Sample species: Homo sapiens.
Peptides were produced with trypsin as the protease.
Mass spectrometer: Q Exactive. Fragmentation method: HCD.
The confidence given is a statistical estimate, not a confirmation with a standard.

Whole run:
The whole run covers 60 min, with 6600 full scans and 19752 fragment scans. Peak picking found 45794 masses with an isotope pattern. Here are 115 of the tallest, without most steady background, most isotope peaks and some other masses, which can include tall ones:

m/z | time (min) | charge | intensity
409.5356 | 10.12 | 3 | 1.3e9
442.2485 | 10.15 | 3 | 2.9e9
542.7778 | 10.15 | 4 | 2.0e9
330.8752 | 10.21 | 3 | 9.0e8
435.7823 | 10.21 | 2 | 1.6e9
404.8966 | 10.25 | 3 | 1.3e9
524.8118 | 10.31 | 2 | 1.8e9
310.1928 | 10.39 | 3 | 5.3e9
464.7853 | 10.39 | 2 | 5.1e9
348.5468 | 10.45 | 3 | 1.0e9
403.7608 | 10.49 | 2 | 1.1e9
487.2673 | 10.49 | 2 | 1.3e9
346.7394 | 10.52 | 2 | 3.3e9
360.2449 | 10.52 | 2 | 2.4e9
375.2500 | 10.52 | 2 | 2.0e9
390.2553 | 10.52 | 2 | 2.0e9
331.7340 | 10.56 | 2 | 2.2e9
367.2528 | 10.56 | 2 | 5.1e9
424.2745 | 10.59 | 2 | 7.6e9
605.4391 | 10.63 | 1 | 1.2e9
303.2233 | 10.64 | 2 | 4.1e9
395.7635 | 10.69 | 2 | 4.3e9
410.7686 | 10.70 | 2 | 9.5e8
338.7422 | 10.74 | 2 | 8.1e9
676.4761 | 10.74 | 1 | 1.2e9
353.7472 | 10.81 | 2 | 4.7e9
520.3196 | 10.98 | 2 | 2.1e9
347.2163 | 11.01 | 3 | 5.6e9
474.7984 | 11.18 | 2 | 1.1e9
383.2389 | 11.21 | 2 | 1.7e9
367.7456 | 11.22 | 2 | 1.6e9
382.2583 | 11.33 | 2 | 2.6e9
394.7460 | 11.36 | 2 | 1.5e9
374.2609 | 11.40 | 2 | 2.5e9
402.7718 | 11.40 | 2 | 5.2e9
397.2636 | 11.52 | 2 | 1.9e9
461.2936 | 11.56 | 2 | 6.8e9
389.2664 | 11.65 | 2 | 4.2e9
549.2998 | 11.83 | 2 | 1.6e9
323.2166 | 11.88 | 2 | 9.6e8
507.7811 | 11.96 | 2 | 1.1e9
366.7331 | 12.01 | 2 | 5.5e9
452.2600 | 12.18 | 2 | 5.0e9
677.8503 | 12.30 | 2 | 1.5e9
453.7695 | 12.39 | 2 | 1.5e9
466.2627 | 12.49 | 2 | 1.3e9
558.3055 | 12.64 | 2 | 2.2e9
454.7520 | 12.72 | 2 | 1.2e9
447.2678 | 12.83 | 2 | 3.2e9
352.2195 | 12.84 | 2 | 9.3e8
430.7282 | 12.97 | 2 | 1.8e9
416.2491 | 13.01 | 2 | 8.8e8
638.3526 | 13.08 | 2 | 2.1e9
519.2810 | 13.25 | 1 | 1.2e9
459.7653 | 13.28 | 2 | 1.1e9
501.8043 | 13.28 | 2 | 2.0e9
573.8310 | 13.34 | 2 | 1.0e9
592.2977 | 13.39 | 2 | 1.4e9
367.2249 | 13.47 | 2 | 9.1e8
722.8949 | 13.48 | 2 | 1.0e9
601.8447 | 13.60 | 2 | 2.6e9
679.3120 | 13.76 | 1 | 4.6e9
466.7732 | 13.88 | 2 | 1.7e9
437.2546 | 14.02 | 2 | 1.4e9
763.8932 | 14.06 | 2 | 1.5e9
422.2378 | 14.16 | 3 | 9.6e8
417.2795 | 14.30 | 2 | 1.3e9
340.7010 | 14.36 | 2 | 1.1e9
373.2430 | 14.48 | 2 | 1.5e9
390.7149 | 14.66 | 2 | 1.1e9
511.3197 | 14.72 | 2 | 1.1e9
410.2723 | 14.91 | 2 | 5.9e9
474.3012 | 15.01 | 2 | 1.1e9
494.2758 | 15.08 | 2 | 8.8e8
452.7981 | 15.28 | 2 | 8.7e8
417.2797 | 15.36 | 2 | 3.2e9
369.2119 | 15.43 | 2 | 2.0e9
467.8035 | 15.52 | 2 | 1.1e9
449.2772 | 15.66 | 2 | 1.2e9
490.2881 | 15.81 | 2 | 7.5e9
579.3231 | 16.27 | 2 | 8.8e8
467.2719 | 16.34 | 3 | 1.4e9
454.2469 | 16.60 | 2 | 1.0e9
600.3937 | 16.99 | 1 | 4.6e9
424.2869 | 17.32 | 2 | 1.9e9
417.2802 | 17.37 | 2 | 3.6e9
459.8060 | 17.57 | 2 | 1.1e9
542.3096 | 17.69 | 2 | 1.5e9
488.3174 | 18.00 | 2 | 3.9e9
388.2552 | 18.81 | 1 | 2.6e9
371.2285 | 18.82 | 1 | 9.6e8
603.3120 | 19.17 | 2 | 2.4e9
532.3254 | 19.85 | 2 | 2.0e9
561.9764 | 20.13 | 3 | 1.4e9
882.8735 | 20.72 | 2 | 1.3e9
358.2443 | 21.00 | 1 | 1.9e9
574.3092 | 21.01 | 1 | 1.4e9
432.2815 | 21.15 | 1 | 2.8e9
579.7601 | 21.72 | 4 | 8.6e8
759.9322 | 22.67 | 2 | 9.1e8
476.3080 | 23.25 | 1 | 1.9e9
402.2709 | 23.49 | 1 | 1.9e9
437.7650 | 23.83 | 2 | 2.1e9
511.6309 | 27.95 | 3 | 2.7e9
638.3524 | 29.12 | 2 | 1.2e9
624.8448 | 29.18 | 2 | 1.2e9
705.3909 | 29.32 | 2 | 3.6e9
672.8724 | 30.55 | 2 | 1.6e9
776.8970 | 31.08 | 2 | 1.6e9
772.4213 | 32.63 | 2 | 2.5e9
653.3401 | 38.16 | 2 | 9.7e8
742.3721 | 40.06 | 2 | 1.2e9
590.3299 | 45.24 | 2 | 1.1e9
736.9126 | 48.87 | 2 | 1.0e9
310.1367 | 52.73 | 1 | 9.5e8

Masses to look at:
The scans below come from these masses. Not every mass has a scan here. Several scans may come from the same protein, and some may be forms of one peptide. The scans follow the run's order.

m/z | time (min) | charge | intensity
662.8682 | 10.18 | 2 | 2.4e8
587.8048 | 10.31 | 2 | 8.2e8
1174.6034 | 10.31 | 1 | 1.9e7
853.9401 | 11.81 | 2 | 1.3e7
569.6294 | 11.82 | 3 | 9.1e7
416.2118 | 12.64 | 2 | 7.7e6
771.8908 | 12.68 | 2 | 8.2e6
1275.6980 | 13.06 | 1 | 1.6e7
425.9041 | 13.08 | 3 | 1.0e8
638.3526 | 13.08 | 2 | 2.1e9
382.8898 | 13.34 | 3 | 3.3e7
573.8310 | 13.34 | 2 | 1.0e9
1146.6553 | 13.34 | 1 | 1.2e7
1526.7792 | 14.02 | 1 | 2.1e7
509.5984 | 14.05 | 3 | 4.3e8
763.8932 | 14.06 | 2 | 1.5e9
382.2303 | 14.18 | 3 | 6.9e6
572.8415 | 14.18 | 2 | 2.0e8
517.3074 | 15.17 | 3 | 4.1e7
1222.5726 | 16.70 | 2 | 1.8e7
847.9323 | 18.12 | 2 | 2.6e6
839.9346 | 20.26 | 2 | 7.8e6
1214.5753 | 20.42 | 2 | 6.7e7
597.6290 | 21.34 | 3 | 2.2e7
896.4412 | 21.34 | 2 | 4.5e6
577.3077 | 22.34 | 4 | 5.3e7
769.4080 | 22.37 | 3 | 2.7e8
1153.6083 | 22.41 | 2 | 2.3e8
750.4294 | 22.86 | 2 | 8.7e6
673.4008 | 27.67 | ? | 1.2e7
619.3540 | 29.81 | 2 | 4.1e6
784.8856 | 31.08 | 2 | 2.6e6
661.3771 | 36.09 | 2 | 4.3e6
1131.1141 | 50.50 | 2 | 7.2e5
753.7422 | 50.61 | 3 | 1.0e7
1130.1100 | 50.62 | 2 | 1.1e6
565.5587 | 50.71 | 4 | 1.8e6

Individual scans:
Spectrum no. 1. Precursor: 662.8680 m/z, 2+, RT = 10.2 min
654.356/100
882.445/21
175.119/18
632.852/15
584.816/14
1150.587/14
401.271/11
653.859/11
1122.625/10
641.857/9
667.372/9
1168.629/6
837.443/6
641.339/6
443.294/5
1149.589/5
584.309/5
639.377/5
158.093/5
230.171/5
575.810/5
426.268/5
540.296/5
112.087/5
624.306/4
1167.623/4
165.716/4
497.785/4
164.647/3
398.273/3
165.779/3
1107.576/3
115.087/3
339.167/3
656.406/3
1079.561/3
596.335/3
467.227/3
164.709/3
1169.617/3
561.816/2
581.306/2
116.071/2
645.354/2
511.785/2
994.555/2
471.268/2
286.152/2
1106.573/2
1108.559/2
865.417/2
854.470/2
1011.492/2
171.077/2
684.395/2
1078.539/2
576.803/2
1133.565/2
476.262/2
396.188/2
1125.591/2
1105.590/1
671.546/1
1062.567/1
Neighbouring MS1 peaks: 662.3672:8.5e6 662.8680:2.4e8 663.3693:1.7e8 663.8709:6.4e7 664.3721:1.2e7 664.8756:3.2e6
Peak labels:
mz,ion
175.119,y1+ +R
471.268,y5+
641.339,y7+ +P[Oxidation]G
882.445,y10+ +P[Oxidation]GA
443.294,b2+ +[TMT6plex]-GR
684.395,b5+ +P[Oxidation]GA
854.470,b7+ +P[Oxidation]G
476.262,b8++ +P
511.785,b9++ +A
540.296,b10++ +G
575.810,b11++ +A
158.093,y1-NH3+
286.152,y3-NH3+
624.306,y7-NH3+
865.417,y10-NH3+
426.268,b2-NH3+
596.335,b4-NH3+
667.372,b5-NH3+
837.443,b7-NH3+
1062.567,b10-NH3+
656.406,a5+
653.859,parent-H2O++
654.356,parent-NH3++
171.077,internal P[Oxidation]G
339.167,internal AP[Oxidation]GP
396.188,internal P[Oxidation]GPAG
467.227,internal P[Oxidation]GPAGA
112.087,immonium R-NH3
230.171,tag ion
Top candidate: [TMT6plex]-GRP[Oxidation]GAP[Oxidation]GPAGAR
Conf.: 0.75
Protein: Collagen alpha-1(I) chain (COL1A1, P02452), if the peptide is right

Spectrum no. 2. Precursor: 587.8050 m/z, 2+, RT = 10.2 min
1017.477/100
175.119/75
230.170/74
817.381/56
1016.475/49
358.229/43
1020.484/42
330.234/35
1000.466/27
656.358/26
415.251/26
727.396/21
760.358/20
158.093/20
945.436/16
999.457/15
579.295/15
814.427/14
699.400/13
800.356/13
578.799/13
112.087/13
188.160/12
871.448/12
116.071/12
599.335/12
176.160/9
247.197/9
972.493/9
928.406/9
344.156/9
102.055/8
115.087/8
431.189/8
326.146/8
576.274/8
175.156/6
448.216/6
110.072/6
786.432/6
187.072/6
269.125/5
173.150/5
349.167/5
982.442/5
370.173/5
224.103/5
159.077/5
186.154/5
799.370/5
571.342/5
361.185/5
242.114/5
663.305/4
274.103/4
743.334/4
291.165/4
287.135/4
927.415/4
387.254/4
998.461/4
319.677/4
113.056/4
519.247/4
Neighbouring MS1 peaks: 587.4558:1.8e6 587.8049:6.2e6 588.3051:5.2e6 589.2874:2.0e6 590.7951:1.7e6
Peak labels:
mz,ion
175.119,y1+ +R
361.185,y3+ +GE
448.216,y4+ +S
519.247,y5+ +A
576.274,y6+ +G
663.305,y7+ +S
760.358,y8+ +P
817.381,y9+ +G
358.229,b1+ +[TMT6plex]-Q
415.251,b2+ +G
599.335,b4+ +PS
656.358,b5+ +G
727.396,b6+ +A
814.427,b7+ +S
871.448,b8+ +G
158.093,y1-NH3+
287.135,y2-NH3+
344.156,y3-NH3+
431.189,y4-NH3+
743.334,y8-NH3+
799.370,y9-H2O+
800.356,y9-NH3+
330.234,a1+
387.254,a2+
571.342,a4+
699.400,a6+
786.432,a7+
578.799,parent-H2O++
579.295,parent-NH3++
159.077,internal AS
187.072,internal GE
224.103,internal GPS-H2O
242.114,internal GPS
274.103,internal SGE
102.055,immonium E
112.087,immonium R-NH3
230.170,tag ion
Top candidate: [TMT6plex]-QGPSGASGER
Conf.: 0.99
Protein: Collagen alpha-1(I) chain (COL1A1, P02452)

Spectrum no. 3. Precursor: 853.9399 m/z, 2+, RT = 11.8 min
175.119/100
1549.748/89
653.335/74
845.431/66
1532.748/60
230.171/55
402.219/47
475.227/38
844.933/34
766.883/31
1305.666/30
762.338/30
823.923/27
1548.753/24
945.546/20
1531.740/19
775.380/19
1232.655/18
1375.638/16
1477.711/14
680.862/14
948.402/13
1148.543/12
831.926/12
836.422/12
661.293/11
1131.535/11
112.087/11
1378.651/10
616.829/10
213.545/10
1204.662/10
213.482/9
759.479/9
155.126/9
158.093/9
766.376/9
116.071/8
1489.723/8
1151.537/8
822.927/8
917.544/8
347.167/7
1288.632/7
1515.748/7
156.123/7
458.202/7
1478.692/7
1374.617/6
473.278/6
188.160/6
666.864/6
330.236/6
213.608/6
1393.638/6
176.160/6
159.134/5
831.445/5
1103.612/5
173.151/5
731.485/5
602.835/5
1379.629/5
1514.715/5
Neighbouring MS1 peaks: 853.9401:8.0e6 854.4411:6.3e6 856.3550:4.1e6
Peak labels:
mz,ion
175.119,y1+ +R
347.167,y3+ +GD
475.227,y4+ +Q
661.293,y6+ +GE
762.338,y7+ +T
948.402,y9+ +GE
1305.666,y10+ +K[TMT6plex]
653.335,y10++
402.219,b2+ +[TMT6plex]-GD
759.479,b3+ +K[TMT6plex]
945.546,b5+ +GE
1103.612,b7+ +TG
1232.655,b8+ +E
616.829,b8++
680.862,b9++ +Q
1532.748,b11+ +GD
766.883,b11++
158.093,y1-NH3+
458.202,y4-NH3+
1288.632,y10-NH3+
1515.748,b11-NH3+
731.485,a3+
917.544,a5+
1204.662,a8+
844.933,parent-H2O++
845.431,parent-NH3++
112.087,immonium R-NH3
230.171,tag ion
Top candidate: [TMT6plex]-GDK[TMT6plex]GETGEQGDR
Conf.: 0.99
Protein: Collagen alpha-1(I) chain (COL1A1, P02452)

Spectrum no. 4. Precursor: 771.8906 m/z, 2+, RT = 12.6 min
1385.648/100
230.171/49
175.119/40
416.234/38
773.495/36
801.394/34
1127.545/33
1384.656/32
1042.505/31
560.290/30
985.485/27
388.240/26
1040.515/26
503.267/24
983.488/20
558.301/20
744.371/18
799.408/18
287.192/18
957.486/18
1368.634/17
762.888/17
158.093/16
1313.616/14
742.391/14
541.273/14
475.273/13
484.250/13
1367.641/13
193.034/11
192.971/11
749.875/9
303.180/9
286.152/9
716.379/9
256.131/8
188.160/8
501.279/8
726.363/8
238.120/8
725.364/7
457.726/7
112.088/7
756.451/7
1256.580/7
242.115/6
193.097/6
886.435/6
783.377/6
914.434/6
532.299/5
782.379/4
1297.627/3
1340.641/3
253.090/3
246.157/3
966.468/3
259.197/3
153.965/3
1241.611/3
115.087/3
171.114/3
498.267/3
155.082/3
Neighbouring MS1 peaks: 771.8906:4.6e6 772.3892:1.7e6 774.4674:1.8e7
Peak labels:
mz,ion
175.119,y1+ +R
246.157,y2+ +A
303.180,y3+ +G
501.279,y5+ +PT
558.301,y6+ +G
742.391,y8+ +P[Oxidation]A
799.408,y9+ +G
886.435,y10+ +S
983.488,y11+ +P
1040.515,y12+ +G
1127.545,y13+ +S
1256.580,y14+ +E
287.192,b1+ +[TMT6plex]-G
416.234,b2+ +E
503.267,b3+ +S
560.290,b4+ +G
744.371,b6+ +PS
801.394,b7+ +G
914.434,b8+ +P[Oxidation]
985.485,b9+ +A
1042.505,b10+ +G
1297.627,b13+ +PTG
158.093,y1-NH3+
286.152,y3-NH3+
484.250,y5-NH3+
541.273,y6-NH3+
725.364,y8-NH3+
782.379,y9-NH3+
966.468,y11-NH3+
726.363,b6-H2O+
783.377,b7-H2O+
259.197,a1+
388.240,a2+
475.273,a3+
716.379,a6+
957.486,a9+
762.888,parent-H2O++
155.082,internal GP
238.120,internal GPT-H2O
242.115,internal SGP
256.131,internal GPT
112.088,immonium R-NH3
230.171,tag ion
Top candidate: [TMT6plex]-GESGPSGP[Oxidation]AGPTGAR
Conf.: 0.90
Protein: Collagen alpha-1(I) chain (COL1A1, P02452)

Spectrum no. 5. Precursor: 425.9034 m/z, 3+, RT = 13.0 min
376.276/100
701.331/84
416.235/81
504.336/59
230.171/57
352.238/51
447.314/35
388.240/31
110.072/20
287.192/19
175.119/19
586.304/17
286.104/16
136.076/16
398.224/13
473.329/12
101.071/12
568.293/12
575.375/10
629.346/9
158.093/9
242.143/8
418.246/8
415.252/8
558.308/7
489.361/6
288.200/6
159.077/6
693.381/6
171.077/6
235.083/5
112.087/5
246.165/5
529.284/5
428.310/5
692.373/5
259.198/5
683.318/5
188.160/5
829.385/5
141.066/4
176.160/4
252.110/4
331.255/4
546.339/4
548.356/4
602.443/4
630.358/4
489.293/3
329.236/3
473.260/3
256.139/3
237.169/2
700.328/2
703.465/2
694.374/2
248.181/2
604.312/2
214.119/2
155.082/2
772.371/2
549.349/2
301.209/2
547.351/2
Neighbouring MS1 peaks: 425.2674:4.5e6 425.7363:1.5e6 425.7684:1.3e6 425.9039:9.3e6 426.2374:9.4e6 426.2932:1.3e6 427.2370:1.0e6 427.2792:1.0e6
Peak labels:
mz,ion
376.276,y1+ +K[TMT6plex]
447.314,y2+ +A
504.336,y3+ +G
575.375,y4+ +A
287.192,b1+ +[TMT6plex]-G
416.235,b2+ +E
529.284,b3+ +P[Oxidation]
586.304,b4+ +G
701.331,b5+ +D
772.371,b6+ +A
829.385,b7+ +G
398.224,b2-H2O+
568.293,b4-H2O+
683.318,b5-H2O+
259.198,a1+
388.240,a2+
558.308,a4+
171.077,internal P[Oxidation]G
286.104,internal P[Oxidation]GD
230.171,tag ion
Top candidate: [TMT6plex]-GEP[Oxidation]GDAGAK[TMT6plex]
Conf.: 0.90
Protein: Collagen alpha-1(I) chain (COL1A1, P02452)

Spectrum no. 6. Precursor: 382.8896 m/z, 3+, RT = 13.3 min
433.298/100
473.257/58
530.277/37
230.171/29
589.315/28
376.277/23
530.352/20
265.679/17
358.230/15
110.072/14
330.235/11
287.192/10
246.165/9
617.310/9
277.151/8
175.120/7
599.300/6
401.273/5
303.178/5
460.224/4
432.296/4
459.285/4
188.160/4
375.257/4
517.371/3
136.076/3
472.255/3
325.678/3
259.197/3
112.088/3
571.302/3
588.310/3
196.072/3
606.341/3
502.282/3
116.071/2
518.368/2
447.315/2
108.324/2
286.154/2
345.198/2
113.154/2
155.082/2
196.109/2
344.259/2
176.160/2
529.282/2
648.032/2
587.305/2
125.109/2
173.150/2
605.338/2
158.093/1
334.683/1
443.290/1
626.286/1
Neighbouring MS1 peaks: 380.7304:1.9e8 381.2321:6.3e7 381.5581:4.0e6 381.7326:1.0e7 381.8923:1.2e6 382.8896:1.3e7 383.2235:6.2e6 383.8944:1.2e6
Peak labels:
mz,ion
376.277,y1+ +K[TMT6plex]
433.298,y2+ +G
530.352,y3+ +P
265.679,y3++
287.192,b1+ +[TMT6plex]-G
358.230,b2+ +A
473.257,b3+ +D
530.277,b4+ +G
617.310,b5+ +S
599.300,b5-H2O+
259.197,a1+
330.235,a2+
502.282,a4+
589.315,a5+
155.082,internal PG
230.171,tag ion
Top candidate: [TMT6plex]-GADGSPGK[TMT6plex]
Conf.: 0.99
Protein: Collagen alpha-1(I) chain (COL1A1, P02452)

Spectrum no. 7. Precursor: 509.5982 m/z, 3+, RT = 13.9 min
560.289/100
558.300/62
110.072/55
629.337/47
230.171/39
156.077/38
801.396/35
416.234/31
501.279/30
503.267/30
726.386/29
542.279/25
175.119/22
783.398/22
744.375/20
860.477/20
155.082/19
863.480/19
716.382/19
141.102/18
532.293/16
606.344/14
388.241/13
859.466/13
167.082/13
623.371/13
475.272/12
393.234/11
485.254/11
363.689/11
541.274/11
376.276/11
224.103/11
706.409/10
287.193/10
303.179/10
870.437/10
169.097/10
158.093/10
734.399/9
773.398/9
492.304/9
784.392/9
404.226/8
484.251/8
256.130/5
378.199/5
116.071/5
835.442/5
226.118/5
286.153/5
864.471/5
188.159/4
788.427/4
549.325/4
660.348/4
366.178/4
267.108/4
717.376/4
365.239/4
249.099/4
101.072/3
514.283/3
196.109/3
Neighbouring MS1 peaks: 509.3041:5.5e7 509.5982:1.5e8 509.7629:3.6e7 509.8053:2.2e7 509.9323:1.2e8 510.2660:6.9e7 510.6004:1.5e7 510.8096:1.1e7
Against scan 4, this peptide measures about 15.99 Da lighter. Recurring here: that scan's b3+, b4+, b6+, b7+, y1+, y3+, y5+ and y6+. Shifted by that mass: that scan's y8+ to 726.386, y10+ to 870.437.
Peak labels:
mz,ion
175.119,y1+ +R
303.179,y3+ +GA
404.226,y4+ +T
501.279,y5+ +P
558.300,y6+ +G
629.337,y7+ +A
726.386,y8+ +P
870.437,y10+ +SG
484.251,y11++ +P
287.193,b1+ +[TMT6plex]-G
416.234,b2+ +E
503.267,b3+ +S
560.289,b4+ +G
744.375,b6+ +PS
801.396,b7+ +G
158.093,y1-NH3+
286.153,y3-NH3+
541.274,y6-NH3+
485.254,b3-H2O+
542.279,b4-H2O+
388.241,a2+
475.272,a3+
532.293,a4+
716.382,a6+
773.398,a7+
141.102,internal PA-CO
155.082,internal GP
169.097,internal PA
226.118,internal GPA
256.130,internal GPT
230.171,tag ion
Top candidate: [TMT6plex]-GESGPSGPAGPTGAR
Conf.: 0.99
Protein: Collagen alpha-1(I) chain (COL1A1, P02452)

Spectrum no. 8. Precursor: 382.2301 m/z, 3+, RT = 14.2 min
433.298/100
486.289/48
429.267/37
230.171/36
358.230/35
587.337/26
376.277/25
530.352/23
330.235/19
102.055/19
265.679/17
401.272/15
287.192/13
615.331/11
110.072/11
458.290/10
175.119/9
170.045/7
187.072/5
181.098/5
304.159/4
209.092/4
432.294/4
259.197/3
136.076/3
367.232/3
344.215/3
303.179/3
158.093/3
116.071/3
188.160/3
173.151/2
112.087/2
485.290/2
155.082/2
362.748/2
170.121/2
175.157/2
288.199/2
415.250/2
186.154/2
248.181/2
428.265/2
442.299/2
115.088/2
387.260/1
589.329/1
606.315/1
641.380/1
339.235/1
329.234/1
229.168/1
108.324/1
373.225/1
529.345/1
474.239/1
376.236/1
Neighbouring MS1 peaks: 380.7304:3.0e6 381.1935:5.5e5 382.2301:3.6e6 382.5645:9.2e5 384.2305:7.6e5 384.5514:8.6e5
Peak labels:
mz,ion
376.277,y1+ +K[TMT6plex]
433.298,y2+ +G
530.352,y3+ +P
265.679,y3++
287.192,b1+ +[TMT6plex]-G
358.230,b2+ +A
429.267,b3+ +A
486.289,b4+ +G
615.331,b5+ +E
641.380,y4-H2O+
259.197,a1+
330.235,a2+
401.272,a3+
587.337,a5+
155.082,internal PG
187.072,internal GE
102.055,immonium E
230.171,tag ion
Top candidate: [TMT6plex]-GAAGEPGK[TMT6plex]
Conf.: 0.99
Protein: Collagen alpha-1(I) chain (COL1A1, P02452)

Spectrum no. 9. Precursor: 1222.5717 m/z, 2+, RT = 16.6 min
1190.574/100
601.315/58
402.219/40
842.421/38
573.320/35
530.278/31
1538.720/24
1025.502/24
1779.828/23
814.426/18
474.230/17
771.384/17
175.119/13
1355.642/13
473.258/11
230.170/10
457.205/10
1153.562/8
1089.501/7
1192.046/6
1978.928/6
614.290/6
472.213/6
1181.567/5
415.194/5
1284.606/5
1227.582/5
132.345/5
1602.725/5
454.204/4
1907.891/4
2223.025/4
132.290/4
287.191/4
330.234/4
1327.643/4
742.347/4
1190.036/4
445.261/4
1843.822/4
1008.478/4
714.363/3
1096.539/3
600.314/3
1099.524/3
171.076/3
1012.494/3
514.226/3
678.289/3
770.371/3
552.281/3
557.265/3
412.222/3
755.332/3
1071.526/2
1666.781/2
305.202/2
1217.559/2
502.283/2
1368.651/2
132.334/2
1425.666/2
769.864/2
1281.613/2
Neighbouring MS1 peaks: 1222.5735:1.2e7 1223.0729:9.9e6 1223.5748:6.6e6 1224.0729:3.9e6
Peak labels:
mz,ion
175.119,y1+ +R
474.230,y4+ +P[Oxidation]GE
678.289,y6+ +GM[Oxidation]
1089.501,y10+
1217.559,y12+ +GA
1602.725,y16+
1843.822,y19+ +P[Oxidation]GA
287.191,b1+ +[TMT6plex]-G
402.219,b2+ +D
473.258,b3+ +A
530.278,b4+ +G
601.315,b5+ +A
714.363,b6+ +P[Oxidation]
771.384,b7+ +G
842.421,b8+ +A
1012.494,b10+ +P[Oxidation]G
1099.524,b11+ +S
1227.582,b12+ +Q
1284.606,b13+ +G
1355.642,b14+ +A
457.205,y4-NH3+
557.265,y5-CH4SO+
614.290,y6-CH4SO+
742.347,y7-CH4SO+
1025.502,y10-CH4SO+
1096.539,y11-CH4SO+
1153.562,y12-CH4SO+
1281.613,y13-CH4SO+
1368.651,y14-CH4SO+
1425.666,y15-CH4SO+
1538.720,y16-CH4SO+
1666.781,y18-CH4SO+
1779.828,y19-CH4SO+
1907.891,y21-CH4SO+
1978.928,y22-CH4SO+
445.261,a3+
502.283,a4+
573.320,a5+
814.426,a8+
1071.526,a11+
1327.643,a14+
1190.574,parent-CH4SO++
171.076,internal P[Oxidation]G
412.222,internal P[Oxidation]GLQ
514.226,internal P[Oxidation]GSQGA
230.170,tag ion
Top candidate: [TMT6plex]-GDAGAP[Oxidation]GAP[Oxidation]GSQGAP[Oxidation]GLQGM[Oxidation]P[Oxidation]GER
Conf.: 0.75
Protein: Collagen alpha-1(I) chain (COL1A1, P02452), if the peptide is right

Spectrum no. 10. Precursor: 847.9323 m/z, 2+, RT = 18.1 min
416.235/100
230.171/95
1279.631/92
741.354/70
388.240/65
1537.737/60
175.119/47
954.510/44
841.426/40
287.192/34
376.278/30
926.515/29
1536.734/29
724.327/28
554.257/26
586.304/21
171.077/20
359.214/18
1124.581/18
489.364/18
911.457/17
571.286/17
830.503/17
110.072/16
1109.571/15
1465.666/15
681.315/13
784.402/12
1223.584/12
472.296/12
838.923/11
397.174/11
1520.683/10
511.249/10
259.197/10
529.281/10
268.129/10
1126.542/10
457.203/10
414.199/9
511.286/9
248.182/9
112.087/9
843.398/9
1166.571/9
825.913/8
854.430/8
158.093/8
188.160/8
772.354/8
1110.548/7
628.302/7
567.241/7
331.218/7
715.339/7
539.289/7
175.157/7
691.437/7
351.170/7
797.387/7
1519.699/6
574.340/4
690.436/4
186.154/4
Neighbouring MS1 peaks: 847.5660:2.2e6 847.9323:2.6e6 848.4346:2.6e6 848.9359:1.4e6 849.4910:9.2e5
Peak labels:
mz,ion
175.119,y1+ +R
571.286,y5+
628.302,y6+ +G
741.354,y7+ +P[Oxidation]
854.430,y8+ +L
911.457,y9+ +G
1109.571,y11+ +PT
1166.571,y12+ +G
1279.631,y13+ +P[Oxidation]
287.192,b1+ +[TMT6plex]-G
416.235,b2+ +E
529.281,b3+ +P[Oxidation]
586.304,b4+ +G
784.402,b6+ +PT
841.426,b7+ +G
954.510,b8+ +L
1124.581,b10+ +P[Oxidation]G
158.093,y1-NH3+
457.203,y4-NH3+
554.257,y5-NH3+
724.327,y7-NH3+
259.197,a1+
388.240,a2+
926.515,a8+
838.923,parent-H2O++
171.077,internal P[Oxidation]G
268.129,internal P[Oxidation]GP
397.174,internal EP[Oxidation]GP
567.241,internal P[Oxidation]GPP[Oxidation]GE
112.087,immonium R-NH3
230.171,tag ion
Top candidate: [TMT6plex]-GEP[Oxidation]GPTGLP[Oxidation]GPP[Oxidation]GER
Conf.: 0.75
Protein: Collagen alpha-1(I) chain (COL1A1, P02452), if the peptide is right

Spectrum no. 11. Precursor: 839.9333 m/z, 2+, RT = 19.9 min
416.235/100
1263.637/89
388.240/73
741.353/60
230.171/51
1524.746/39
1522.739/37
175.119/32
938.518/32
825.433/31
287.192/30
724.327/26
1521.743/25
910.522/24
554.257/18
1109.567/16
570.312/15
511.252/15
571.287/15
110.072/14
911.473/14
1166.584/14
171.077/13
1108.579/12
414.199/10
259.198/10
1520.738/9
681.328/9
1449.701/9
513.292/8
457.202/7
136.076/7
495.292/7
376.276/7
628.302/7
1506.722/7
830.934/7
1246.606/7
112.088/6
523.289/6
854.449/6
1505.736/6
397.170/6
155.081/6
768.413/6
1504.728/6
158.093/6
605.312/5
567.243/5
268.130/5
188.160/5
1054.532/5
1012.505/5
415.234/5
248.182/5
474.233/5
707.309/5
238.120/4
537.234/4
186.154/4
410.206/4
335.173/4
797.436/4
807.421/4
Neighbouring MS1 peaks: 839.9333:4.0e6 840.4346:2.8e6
Peak labels:
mz,ion
175.119,y1+ +R
474.233,y4+ +P[Oxidation]GE
571.287,y5+ +P
628.302,y6+ +G
741.353,y7+ +P[Oxidation]
854.449,y8+ +L
911.473,y9+ +G
1012.505,y10+ +T
1109.567,y11+ +P
1166.584,y12+ +G
1263.637,y13+ +P
287.192,b1+ +[TMT6plex]-G
416.235,b2+ +E
513.292,b3+ +P
570.312,b4+ +G
768.413,b6+ +PT
825.433,b7+ +G
938.518,b8+ +L
1108.579,b10+ +P[Oxidation]G
1504.728,b14+
158.093,y1-NH3+
457.202,y4-NH3+
554.257,y5-NH3+
724.327,y7-NH3+
1246.606,y13-NH3+
807.421,b7-H2O+
259.198,a1+
388.240,a2+
797.436,a7+
910.522,a8+
830.934,parent-H2O++
155.081,internal PG
171.077,internal P[Oxidation]G
268.130,internal P[Oxidation]GP
397.170,internal PP[Oxidation]GE
410.206,internal PGPTG
523.289,internal PGPTGL
567.243,internal P[Oxidation]GPP[Oxidation]GE
112.088,immonium R-NH3
230.171,tag ion
1505.736,b14+ iso1
Top candidate: [TMT6plex]-GEPGPTGLP[Oxidation]GPP[Oxidation]GER
Conf.: 0.75
Protein: Collagen alpha-1(I) chain (COL1A1, P02452), if the peptide is right

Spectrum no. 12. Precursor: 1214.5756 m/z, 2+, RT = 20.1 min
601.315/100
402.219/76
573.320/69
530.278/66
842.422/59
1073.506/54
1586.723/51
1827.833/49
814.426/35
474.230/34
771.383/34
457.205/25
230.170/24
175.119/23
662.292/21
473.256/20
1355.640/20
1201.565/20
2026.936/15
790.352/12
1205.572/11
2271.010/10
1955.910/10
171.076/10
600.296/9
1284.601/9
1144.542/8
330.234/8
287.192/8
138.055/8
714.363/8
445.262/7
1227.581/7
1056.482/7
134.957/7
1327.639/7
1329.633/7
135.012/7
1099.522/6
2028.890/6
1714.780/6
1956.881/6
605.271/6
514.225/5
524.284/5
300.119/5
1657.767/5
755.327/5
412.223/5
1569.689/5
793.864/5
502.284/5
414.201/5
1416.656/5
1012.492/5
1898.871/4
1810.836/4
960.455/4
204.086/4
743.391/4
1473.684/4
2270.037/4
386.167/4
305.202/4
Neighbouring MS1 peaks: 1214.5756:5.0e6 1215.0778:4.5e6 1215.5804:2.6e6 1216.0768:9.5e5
Peak labels:
mz,ion
175.119,y1+ +R
474.230,y4+ +P[Oxidation]GE
605.271,y5+ +M
662.292,y6+ +G
790.352,y7+ +Q
960.455,y9+ +GL
1073.506,y10+ +P[Oxidation]
1144.542,y11+ +A
1201.565,y12+ +G
1329.633,y13+ +Q
1416.656,y14+ +S
1473.684,y15+ +G
1586.723,y16+ +P[Oxidation]
793.864,y16++
1657.767,y17+ +A
1714.780,y18+ +G
1827.833,y19+ +P[Oxidation]
1898.871,y20+ +A
2026.936,y22+ +AG
287.192,b1+ +[TMT6plex]-G
402.219,b2+ +D
473.256,b3+ +A
530.278,b4+ +G
601.315,b5+ +A
714.363,b6+ +P[Oxidation]
771.383,b7+ +G
842.422,b8+ +A
1012.492,b10+ +P[Oxidation]G
1099.522,b11+ +S
1227.581,b12+ +Q
1284.601,b13+ +G
1355.640,b14+ +A
457.205,y4-NH3+
1056.482,y10-NH3+
1569.689,y16-NH3+
445.262,a3+
502.284,a4+
573.320,a5+
743.391,a7+
814.426,a8+
1327.639,a14+
1205.572,parent-H2O++
171.076,internal P[Oxidation]G
300.119,internal P[Oxidation]GE
386.167,internal P[Oxidation]GSQ
412.223,internal P[Oxidation]GLQ
514.225,internal P[Oxidation]GSQGA
230.170,tag ion
Top candidate: [TMT6plex]-GDAGAP[Oxidation]GAP[Oxidation]GSQGAP[Oxidation]GLQGMP[Oxidation]GER
Conf.: 0.75
Protein: Collagen alpha-1(I) chain (COL1A1, P02452), if the peptide is right

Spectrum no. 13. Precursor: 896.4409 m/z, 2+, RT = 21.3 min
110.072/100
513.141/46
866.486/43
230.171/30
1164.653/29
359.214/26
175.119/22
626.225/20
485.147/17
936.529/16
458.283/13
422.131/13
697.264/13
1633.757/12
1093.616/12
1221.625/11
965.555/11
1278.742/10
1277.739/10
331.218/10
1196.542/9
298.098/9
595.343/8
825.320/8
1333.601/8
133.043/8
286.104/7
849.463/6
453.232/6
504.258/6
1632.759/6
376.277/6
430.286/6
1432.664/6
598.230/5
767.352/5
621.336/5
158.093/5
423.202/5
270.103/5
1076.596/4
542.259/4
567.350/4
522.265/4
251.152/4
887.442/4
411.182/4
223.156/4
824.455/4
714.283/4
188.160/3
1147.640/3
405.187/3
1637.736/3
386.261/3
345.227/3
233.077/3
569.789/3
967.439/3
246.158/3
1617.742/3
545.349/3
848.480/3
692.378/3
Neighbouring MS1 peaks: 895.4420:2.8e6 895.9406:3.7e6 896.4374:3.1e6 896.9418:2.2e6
Peak labels:
mz,ion
175.119,y1+ +R
453.232,y3+ +FM
767.352,y6+ +NAE
967.439,y8+ +AE
1196.542,y10+ +TQ
1333.601,y11+ +H
1432.664,y12+ +V
359.214,b1+ +[TMT6plex]-E
458.283,b2+ +V
595.343,b3+ +H
824.455,b5+ +TQ
569.789,b8++ +AEN
158.093,y1-NH3+
504.258,b7-NH3++
331.218,a1+
430.286,a2+
567.350,a3+
110.072,immonium H
230.171,tag ion
Top candidate: [TMT6plex]-EVHTQAENAEFMR via the M+1 peak
Conf.: 0.99
Protein: Heme oxygenase 1 (HMOX1, P09601)

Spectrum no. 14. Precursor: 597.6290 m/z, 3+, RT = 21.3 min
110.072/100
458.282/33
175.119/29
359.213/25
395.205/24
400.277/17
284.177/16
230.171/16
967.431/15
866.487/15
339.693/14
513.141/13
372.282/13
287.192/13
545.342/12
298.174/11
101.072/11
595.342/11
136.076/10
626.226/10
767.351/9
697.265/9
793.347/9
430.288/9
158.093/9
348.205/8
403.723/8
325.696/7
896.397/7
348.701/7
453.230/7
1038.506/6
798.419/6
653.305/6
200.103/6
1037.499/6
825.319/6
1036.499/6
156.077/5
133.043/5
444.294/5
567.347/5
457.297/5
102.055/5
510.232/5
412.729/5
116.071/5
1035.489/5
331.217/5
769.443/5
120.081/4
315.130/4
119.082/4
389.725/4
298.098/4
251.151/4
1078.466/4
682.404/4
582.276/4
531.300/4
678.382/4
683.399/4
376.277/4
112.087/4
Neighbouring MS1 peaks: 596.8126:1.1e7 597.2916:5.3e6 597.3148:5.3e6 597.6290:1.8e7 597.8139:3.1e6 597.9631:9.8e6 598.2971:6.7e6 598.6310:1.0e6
Peak labels:
mz,ion
175.119,y1+ +R
453.230,y3+ +FM
582.276,y4+ +E
653.305,y5+ +A
767.351,y6+ +N
896.397,y7+ +E
967.431,y8+ +A
359.213,b1+ +[TMT6plex]-E
458.282,b2+ +V
595.342,b3+ +H
298.174,b3++
348.701,b4++ +T
412.729,b5++ +Q
158.093,y1-NH3+
1078.466,y9-NH3+
678.382,b4-H2O+
339.693,b4-H2O++
403.723,b5-H2O++
331.217,a1+
430.288,a2+
567.347,a3+
200.103,internal QA
315.130,internal AEN
101.072,immonium Q
102.055,immonium E
110.072,immonium H
112.087,immonium R-NH3
120.081,immonium F
230.171,tag ion
Top candidate: [TMT6plex]-EVHTQAENAEFMR
Conf.: 0.99
Protein: Heme oxygenase 1 (HMOX1, P09601)
Probably co-isolated: [TMT6plex]-GIPGEDGYR (2+), giving y3+ 395.205, b2+ 400.277, y4+ 510.232, y7+ 793.347, b6+ 798.419

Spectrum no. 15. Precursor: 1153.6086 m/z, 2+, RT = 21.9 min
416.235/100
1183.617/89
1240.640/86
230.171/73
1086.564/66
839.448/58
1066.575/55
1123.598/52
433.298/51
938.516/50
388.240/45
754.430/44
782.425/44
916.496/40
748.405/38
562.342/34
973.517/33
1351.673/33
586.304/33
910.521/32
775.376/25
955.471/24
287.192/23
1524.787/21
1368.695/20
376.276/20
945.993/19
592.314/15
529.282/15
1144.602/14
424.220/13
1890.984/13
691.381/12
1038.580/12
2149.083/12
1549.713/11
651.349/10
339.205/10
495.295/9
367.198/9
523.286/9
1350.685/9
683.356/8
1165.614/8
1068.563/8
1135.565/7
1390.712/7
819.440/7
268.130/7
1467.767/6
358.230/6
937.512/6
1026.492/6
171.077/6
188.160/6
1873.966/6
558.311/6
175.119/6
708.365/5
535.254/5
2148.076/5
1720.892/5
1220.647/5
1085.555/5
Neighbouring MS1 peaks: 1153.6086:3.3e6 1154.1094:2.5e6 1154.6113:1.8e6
Peak labels:
mz,ion
376.276,y1+ +K[TMT6plex]
433.298,y2+ +G
562.342,y3+ +E
691.381,y4+ +E
748.405,y5+ +G
819.440,y6+ +A
916.496,y7+ +P
973.517,y8+ +G
1086.564,y9+ +P[Oxidation]
1183.617,y10+ +P
592.314,y10++
1240.640,y11+ +G
1368.695,y12+ +Q
1467.767,y13+ +V
1524.787,y14+ +G
1890.984,y18+
945.993,y18++
287.192,b1+ +[TMT6plex]-G
416.235,b2+ +E
529.282,b3+ +P[Oxidation]
586.304,b4+ +G
683.356,b5+ +P
782.425,b6+ +V
839.448,b7+ +G
938.516,b8+ +V
1066.575,b9+ +Q
1123.598,b10+ +G
1220.647,b11+ +P
1390.712,b13+ +P[Oxidation]G
1068.563,y9-H2O+
1165.614,y10-H2O+
1350.685,y12-H2O+
1351.673,y12-NH3+
1873.966,y18-NH3+
388.240,a2+
558.311,a4+
754.430,a6+
910.521,a8+
1038.580,a9+
1144.602,parent-H2O++
171.077,internal P[Oxidation]G
268.130,internal P[Oxidation]GP
367.198,internal P[Oxidation]GPV
424.220,internal P[Oxidation]GPVG
523.286,internal P[Oxidation]GPVGV
230.171,tag ion
Top candidate: [TMT6plex]-GEP[Oxidation]GPVGVQGPP[Oxidation]GPAGEEGK[TMT6plex]
Conf.: 0.90
Protein: Collagen alpha-1(I) chain (COL1A1, P02452)

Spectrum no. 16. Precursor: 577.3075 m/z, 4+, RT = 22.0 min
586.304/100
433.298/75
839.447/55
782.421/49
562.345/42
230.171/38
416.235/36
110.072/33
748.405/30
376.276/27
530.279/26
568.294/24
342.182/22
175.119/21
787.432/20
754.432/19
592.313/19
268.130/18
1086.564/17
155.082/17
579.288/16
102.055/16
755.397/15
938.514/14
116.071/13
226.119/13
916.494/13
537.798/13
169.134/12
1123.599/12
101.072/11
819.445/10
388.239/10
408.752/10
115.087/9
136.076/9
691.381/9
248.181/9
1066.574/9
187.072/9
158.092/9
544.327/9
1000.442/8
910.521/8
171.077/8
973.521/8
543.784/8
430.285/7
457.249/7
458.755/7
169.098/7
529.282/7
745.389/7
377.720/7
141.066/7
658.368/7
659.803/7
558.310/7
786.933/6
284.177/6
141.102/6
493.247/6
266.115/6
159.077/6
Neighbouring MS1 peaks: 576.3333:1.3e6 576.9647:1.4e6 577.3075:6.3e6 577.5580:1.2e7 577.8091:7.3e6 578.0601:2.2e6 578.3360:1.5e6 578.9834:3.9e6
Same neutral mass as scan 15, at another charge and at about the same time. The peaks in common include scan 15's y3+, y4+, y5+, y6+, y7+, y8+, y9+ and y10++.
Peak labels:
mz,ion
376.276,y1+ +K[TMT6plex]
433.298,y2+ +G
562.345,y3+ +E
691.381,y4+ +E
748.405,y5+ +G
819.445,y6+ +A
916.494,y7+ +P
458.755,y7++
973.521,y8+ +G
1086.564,y9+ +P[Oxidation]
543.784,y9++
592.313,y10++ +P
416.235,b2+ +[TMT6plex]-GE
529.282,b3+ +P[Oxidation]
586.304,b4+ +G
782.421,b6+ +PV
839.447,b7+ +G
938.514,b8+ +V
1066.574,b9+ +Q
1123.599,b10+ +G
544.327,y3-H2O+
568.294,b4-H2O+
388.239,a2+
558.310,a4+
754.432,a6+
910.521,a8+
141.102,internal PA-CO
155.082,internal GP
159.077,internal GE-CO
169.098,internal PA
171.077,internal P[Oxidation]G
187.072,internal GE
226.119,internal GPA
268.130,internal P[Oxidation]GP
101.072,immonium Q
102.055,immonium E
230.171,tag ion
Top candidate: [TMT6plex]-GEP[Oxidation]GPVGVQGPP[Oxidation]GPAGEEGK[TMT6plex]
Conf.: 0.90
Protein: Collagen alpha-1(I) chain (COL1A1, P02452)

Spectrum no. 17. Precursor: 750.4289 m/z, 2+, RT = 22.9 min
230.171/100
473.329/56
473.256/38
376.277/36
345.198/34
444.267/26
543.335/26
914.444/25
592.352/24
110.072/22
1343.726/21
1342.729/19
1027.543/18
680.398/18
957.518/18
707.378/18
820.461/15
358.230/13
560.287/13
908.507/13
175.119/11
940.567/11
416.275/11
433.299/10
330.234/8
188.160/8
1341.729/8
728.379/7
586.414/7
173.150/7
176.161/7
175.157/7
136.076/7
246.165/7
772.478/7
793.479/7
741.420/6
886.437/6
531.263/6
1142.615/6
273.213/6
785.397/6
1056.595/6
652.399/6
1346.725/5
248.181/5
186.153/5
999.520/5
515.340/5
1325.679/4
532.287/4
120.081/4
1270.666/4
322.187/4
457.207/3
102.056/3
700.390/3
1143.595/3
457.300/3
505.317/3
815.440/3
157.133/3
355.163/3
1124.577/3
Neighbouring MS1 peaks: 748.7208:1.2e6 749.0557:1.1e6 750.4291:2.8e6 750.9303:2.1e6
Peak labels:
mz,ion
376.277,y1+ +K[TMT6plex]
473.329,y2+ +P
586.414,y3+ +L
772.478,y5+ +GE
940.567,y7+ +PA
358.230,b1+ +[TMT6plex]-Q
473.256,b2+ +D
560.287,b3+ +S
728.379,b5+ +PA
785.397,b6+ +G
914.444,b7+ +E
1124.577,b9+ +LP
330.234,a1+
741.420,parent-H2O++
355.163,internal PAGE
102.056,immonium E
230.171,tag ion
Top candidate: [TMT6plex]-QDSPAGELPK[TMT6plex]
Conf.: 0.98
Protein: Matrilin-2 (MATN2, O00339)
Probably co-isolated: [TMT6plex]-DVVHLDSEK[TMT6plex] (2+), giving b2+ 444.267, y2+ 505.317, b3+ 543.335, y3+ 592.352, b4+ 680.398, y4+ 707.378, b5+ 793.479, y5+ 820.461, b6+ 908.507, y6+ 957.518, y7+ 1056.595

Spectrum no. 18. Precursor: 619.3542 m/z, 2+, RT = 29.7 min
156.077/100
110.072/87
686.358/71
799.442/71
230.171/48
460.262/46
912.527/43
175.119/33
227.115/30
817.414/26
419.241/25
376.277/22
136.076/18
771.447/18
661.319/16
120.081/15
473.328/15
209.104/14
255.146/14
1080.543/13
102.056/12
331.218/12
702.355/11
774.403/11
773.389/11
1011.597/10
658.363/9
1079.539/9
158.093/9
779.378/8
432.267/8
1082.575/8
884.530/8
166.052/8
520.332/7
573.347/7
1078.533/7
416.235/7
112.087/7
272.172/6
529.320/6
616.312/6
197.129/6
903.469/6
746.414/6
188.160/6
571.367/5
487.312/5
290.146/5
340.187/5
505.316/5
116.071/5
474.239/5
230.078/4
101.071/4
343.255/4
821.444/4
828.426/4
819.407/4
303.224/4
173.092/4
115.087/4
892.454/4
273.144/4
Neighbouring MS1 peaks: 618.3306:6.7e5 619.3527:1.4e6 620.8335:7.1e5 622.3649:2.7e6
Peak labels:
mz,ion
156.077,y1+ +H
227.115,y2+ +A
331.218,b1+ +[TMT6plex]-T
460.262,b2+ +E
686.358,b4+ +PE
799.442,b5+ +L
912.527,b6+ +L
1011.597,b7+ +V
209.104,y2-H2O+
303.224,a1+
432.267,a2+
529.320,a3+
658.363,a4+
771.447,a5+
884.530,a6+
340.187,internal PEL
102.056,immonium E
110.072,immonium H
230.171,tag ion
Top candidate: [TMT6plex]-TEPELLVAH
Conf.: 0.99
Protein: Heme oxygenase 1 (HMOX1, P09601)

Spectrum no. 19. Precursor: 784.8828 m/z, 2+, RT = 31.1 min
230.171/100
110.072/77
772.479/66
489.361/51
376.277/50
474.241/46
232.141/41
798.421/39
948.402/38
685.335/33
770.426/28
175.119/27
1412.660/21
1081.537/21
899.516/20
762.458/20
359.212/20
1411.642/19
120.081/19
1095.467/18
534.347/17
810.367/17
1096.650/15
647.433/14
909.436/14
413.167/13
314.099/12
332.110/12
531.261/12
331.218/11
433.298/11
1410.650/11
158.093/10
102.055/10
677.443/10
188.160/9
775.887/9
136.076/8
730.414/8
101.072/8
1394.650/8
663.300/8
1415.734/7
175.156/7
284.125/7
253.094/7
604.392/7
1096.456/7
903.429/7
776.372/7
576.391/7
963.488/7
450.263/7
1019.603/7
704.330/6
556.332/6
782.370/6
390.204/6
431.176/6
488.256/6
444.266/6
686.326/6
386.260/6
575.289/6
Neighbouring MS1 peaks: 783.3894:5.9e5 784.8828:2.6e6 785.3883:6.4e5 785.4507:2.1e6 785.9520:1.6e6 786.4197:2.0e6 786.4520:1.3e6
Peak labels:
mz,ion
175.119,y1+ +R
232.141,y2+ +G
963.488,y9+
390.204,b1+ +[TMT6plex]-C[Carbamidomethyl]
663.300,b4+ +SEG
810.367,b5+ +F
909.436,b6+ +V
1394.650,b11+
158.093,y1-NH3+
782.370,a5+
775.887,parent-H2O++
776.372,parent-NH3++
102.055,immonium E
120.081,immonium F
230.171,tag ion
Top candidate: [TMT6plex]-C[Carbamidomethyl]SEGFVLAEDGR
Conf.: 0.90
Protein: Matrilin-2 (MATN2, O00339)

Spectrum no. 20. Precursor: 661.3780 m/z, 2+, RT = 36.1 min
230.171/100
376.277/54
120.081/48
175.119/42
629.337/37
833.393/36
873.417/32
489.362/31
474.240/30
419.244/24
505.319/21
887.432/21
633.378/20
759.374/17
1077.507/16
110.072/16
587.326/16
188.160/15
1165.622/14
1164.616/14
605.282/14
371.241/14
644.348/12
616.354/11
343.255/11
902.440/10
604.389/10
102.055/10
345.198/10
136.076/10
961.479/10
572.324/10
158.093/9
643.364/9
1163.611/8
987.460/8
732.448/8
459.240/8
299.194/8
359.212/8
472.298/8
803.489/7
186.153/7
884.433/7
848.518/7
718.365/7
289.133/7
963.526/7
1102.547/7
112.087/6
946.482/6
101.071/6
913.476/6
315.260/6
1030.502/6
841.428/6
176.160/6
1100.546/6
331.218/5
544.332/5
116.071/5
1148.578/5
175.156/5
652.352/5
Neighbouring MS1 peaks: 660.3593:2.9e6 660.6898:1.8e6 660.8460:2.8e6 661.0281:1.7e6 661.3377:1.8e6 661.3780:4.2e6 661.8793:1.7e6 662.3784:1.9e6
Peak labels:
mz,ion
376.277,y1+ +K[TMT6plex]
489.362,y2+ +I
604.389,y3+ +D
848.518,y5+ +MI
359.212,b1+ +[TMT6plex]-E
474.240,b2+ +D
605.282,b3+ +M
718.365,b4+ +I
833.393,b5+ +D
946.482,b6+ +I
331.218,a1+
102.055,immonium E
230.171,tag ion
Top candidate: [TMT6plex]-EDMIDIK[TMT6plex]
Conf.: 0.99
Protein: Ras-related protein Rab-6A (RAB6A, P20340)

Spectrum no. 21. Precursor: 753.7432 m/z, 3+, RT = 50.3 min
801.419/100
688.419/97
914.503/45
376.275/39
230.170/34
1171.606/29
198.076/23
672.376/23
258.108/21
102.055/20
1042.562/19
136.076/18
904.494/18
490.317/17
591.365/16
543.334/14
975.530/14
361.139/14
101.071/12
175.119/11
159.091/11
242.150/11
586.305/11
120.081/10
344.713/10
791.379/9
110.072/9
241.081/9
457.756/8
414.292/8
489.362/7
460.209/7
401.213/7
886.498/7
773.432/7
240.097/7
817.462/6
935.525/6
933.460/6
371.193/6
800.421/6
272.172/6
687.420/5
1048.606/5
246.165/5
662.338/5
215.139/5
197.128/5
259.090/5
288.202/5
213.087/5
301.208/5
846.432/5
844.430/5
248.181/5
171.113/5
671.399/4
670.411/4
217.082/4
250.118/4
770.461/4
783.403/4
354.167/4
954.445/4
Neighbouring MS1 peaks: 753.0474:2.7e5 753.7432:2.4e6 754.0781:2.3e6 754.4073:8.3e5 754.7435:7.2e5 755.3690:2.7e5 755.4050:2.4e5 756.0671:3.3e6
Peak labels:
mz,ion
376.275,y1+ +K[TMT6plex]
490.317,y2+ +N
591.365,y3+ +T
688.419,y4+ +P
344.713,y4++
817.462,y5+ +E
904.494,y6+ +S
975.530,y7+ +A
301.208,b1+ +[TMT6plex]-A
414.292,b2+ +I
543.334,b3+ +E
672.376,b4+ +E
801.419,b5+ +E
914.503,b6+ +L
1042.562,b7+ +Q
1171.606,b8+ +E
670.411,y4-H2O+
671.399,y4-NH3+
783.403,b5-H2O+
217.082,internal SE
240.097,internal QE-H2O
242.150,internal LQ
258.108,internal QE
371.193,internal ELQ
101.071,immonium Q
102.055,immonium E
230.170,tag ion
Top candidate: [TMT6plex]-AIEEELQEIASEPTNK[TMT6plex]
Conf.: 0.99
Protein: Matrilin-2 (MATN2, O00339)

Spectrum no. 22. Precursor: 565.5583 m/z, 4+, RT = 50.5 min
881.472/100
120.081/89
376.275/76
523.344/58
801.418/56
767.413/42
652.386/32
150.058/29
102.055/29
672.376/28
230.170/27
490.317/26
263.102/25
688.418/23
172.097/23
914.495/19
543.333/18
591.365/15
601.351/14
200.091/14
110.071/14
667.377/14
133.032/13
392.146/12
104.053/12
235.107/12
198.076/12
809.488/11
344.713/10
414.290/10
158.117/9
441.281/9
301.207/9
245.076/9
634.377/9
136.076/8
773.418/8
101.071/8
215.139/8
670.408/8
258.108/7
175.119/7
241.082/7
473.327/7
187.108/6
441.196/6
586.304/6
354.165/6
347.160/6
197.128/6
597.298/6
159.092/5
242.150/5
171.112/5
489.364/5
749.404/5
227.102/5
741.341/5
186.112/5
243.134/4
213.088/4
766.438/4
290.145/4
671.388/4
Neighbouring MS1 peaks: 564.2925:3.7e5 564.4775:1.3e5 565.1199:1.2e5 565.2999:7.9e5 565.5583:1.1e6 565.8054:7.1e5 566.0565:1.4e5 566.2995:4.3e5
Same neutral mass as scan 21, at another charge and at about the same time. Shared peaks include that scan's b4+, b5+, b6+, y1+, y2+, y3+, y4+ and y4++.
Peak labels:
mz,ion
376.275,y1+ +K[TMT6plex]
490.317,y2+ +N
591.365,y3+ +T
688.418,y4+ +P
344.713,y4++
301.207,b1+ +[TMT6plex]-A
414.290,b2+ +I
543.333,b3+ +E
672.376,b4+ +E
801.418,b5+ +E
914.495,b6+ +L
670.408,y4-H2O+
671.388,y4-NH3+
773.418,a5+
101.071,immonium Q
102.055,immonium E
230.170,tag ion
Top candidate: [TMT6plex]-AIEEELQEIASEPTNK[TMT6plex]
Conf.: 0.99
Protein: Matrilin-2 (MATN2, O00339)

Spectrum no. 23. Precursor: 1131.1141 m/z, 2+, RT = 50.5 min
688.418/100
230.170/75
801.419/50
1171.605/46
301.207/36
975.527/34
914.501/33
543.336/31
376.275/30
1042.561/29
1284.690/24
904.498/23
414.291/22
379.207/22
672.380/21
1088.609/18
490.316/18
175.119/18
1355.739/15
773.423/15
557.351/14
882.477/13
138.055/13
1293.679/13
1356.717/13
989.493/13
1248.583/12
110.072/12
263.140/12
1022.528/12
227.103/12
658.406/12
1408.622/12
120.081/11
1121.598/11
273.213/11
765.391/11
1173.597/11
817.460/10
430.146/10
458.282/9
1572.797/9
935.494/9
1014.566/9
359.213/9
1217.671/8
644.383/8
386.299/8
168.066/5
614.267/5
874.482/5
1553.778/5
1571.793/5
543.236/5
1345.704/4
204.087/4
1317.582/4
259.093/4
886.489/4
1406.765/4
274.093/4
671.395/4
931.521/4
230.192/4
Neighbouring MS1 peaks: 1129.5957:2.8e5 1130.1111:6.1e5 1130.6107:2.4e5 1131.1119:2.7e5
Peak labels:
mz,ion
376.275,y1+ +K[TMT6plex]
490.316,y2+ +N
688.418,y4+ +PT
817.460,y5+ +E
904.498,y6+ +S
975.527,y7+ +A
1088.609,y8+ +I
1217.671,y9+ +E
1345.704,y10+ +Q
301.207,b1+ +[TMT6plex]-A
414.291,b2+ +I
543.336,b3+ +E
672.380,b4+ +E
801.419,b5+ +E
914.501,b6+ +L
1042.561,b7+ +Q
1171.605,b8+ +E
1284.690,b9+ +I
1355.739,b10+ +A
1571.793,b12+ +SE
671.395,y4-NH3+
886.489,y6-H2O+
1553.778,b12-H2O+
273.213,a1+
386.299,a2+
644.383,a4+
773.423,a5+
1014.566,a7+
1121.598,parent-NH3++
227.103,internal EP
259.093,internal EE
230.170,tag ion
1572.797,b12+ iso1
Top candidate: [TMT6plex]-AIEEELQEIASEPTNK[TMT6plex] via the M+2 peak
Conf.: 0.99
Protein: Matrilin-2 (MATN2, O00339)

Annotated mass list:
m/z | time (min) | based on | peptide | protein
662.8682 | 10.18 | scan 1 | [TMT6plex]-GRP[Oxidation]GAP[Oxidation]GPAGAR (uncertain) | COL1A1, if the peptide is right
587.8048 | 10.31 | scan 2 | [TMT6plex]-QGPSGASGER | COL1A1
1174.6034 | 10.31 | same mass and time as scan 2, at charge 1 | [TMT6plex]-QGPSGASGER | COL1A1
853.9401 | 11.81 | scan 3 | [TMT6plex]-GDK[TMT6plex]GETGEQGDR | COL1A1
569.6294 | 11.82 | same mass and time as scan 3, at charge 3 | [TMT6plex]-GDK[TMT6plex]GETGEQGDR | COL1A1
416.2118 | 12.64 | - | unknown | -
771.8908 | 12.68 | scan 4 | [TMT6plex]-GESGPSGP[Oxidation]AGPTGAR | COL1A1
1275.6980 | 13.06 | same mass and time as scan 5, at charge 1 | [TMT6plex]-GEP[Oxidation]GDAGAK[TMT6plex] | COL1A1
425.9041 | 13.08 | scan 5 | [TMT6plex]-GEP[Oxidation]GDAGAK[TMT6plex] | COL1A1
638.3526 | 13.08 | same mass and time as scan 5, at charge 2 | [TMT6plex]-GEP[Oxidation]GDAGAK[TMT6plex] | COL1A1
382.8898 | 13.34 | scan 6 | [TMT6plex]-GADGSPGK[TMT6plex] | COL1A1
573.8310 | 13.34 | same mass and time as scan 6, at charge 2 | [TMT6plex]-GADGSPGK[TMT6plex] | COL1A1
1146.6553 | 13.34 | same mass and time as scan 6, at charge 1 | [TMT6plex]-GADGSPGK[TMT6plex] | COL1A1
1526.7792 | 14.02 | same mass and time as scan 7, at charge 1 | [TMT6plex]-GESGPSGPAGPTGAR | COL1A1
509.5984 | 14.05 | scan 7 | [TMT6plex]-GESGPSGPAGPTGAR | COL1A1
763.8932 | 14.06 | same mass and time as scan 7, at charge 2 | [TMT6plex]-GESGPSGPAGPTGAR | COL1A1
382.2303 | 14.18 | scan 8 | [TMT6plex]-GAAGEPGK[TMT6plex] | COL1A1
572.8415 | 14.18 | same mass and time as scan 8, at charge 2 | [TMT6plex]-GAAGEPGK[TMT6plex] | COL1A1
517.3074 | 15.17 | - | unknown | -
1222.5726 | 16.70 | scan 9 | [TMT6plex]-GDAGAP[Oxidation]GAP[Oxidation]GSQGAP[Oxidation]GLQGM[Oxidation]P[Oxidation]GER (uncertain) | COL1A1, if the peptide is right
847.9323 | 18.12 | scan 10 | [TMT6plex]-GEP[Oxidation]GPTGLP[Oxidation]GPP[Oxidation]GER (uncertain) | COL1A1, if the peptide is right
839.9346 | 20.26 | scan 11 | [TMT6plex]-GEPGPTGLP[Oxidation]GPP[Oxidation]GER (uncertain) | COL1A1, if the peptide is right
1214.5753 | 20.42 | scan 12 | [TMT6plex]-GDAGAP[Oxidation]GAP[Oxidation]GSQGAP[Oxidation]GLQGMP[Oxidation]GER (uncertain) | COL1A1, if the peptide is right
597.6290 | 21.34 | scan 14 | [TMT6plex]-EVHTQAENAEFMR | HMOX1
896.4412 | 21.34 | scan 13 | [TMT6plex]-EVHTQAENAEFMR via the M+1 peak | HMOX1
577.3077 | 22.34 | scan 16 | [TMT6plex]-GEP[Oxidation]GPVGVQGPP[Oxidation]GPAGEEGK[TMT6plex] | COL1A1
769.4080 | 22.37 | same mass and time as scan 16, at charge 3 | [TMT6plex]-GEP[Oxidation]GPVGVQGPP[Oxidation]GPAGEEGK[TMT6plex] | COL1A1
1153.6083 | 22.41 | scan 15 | [TMT6plex]-GEP[Oxidation]GPVGVQGPP[Oxidation]GPAGEEGK[TMT6plex] | COL1A1
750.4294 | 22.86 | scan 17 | [TMT6plex]-QDSPAGELPK[TMT6plex] | MATN2
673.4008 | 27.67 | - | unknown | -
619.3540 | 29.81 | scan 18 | [TMT6plex]-TEPELLVAH | HMOX1
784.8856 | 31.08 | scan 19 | [TMT6plex]-C[Carbamidomethyl]SEGFVLAEDGR | MATN2
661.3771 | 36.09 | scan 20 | [TMT6plex]-EDMIDIK[TMT6plex] | RAB6A
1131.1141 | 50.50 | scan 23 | [TMT6plex]-AIEEELQEIASEPTNK[TMT6plex] via the M+2 peak | MATN2
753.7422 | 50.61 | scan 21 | [TMT6plex]-AIEEELQEIASEPTNK[TMT6plex] | MATN2
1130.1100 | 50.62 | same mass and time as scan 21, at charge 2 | [TMT6plex]-AIEEELQEIASEPTNK[TMT6plex] | MATN2
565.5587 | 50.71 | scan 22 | [TMT6plex]-AIEEELQEIASEPTNK[TMT6plex] | MATN2

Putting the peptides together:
- Scans 2, 3, 4, 5, 6, 7, 8, 15 and 16: 7 peptides of Collagen alpha-1(I) chain (COL1A1, P02452). These scans cover residues 449-468, 587-594, 752-759, 782-796, 827-835, 985-994 and 1094-1105 of its 1464 residues. Scans 1, 9, 10, 11 and 12 may belong here too.
- Scans 13, 14 and 18: 2 peptides of Heme oxygenase 1 (HMOX1, P09601). These scans cover residues 23-35 and 124-132 of its 288 residues.
- Scans 17, 19, 21, 22 and 23: 3 peptides of Matrilin-2 (MATN2, O00339). These scans cover residues 633-644, 797-812 and 845-854 of its 956 residues.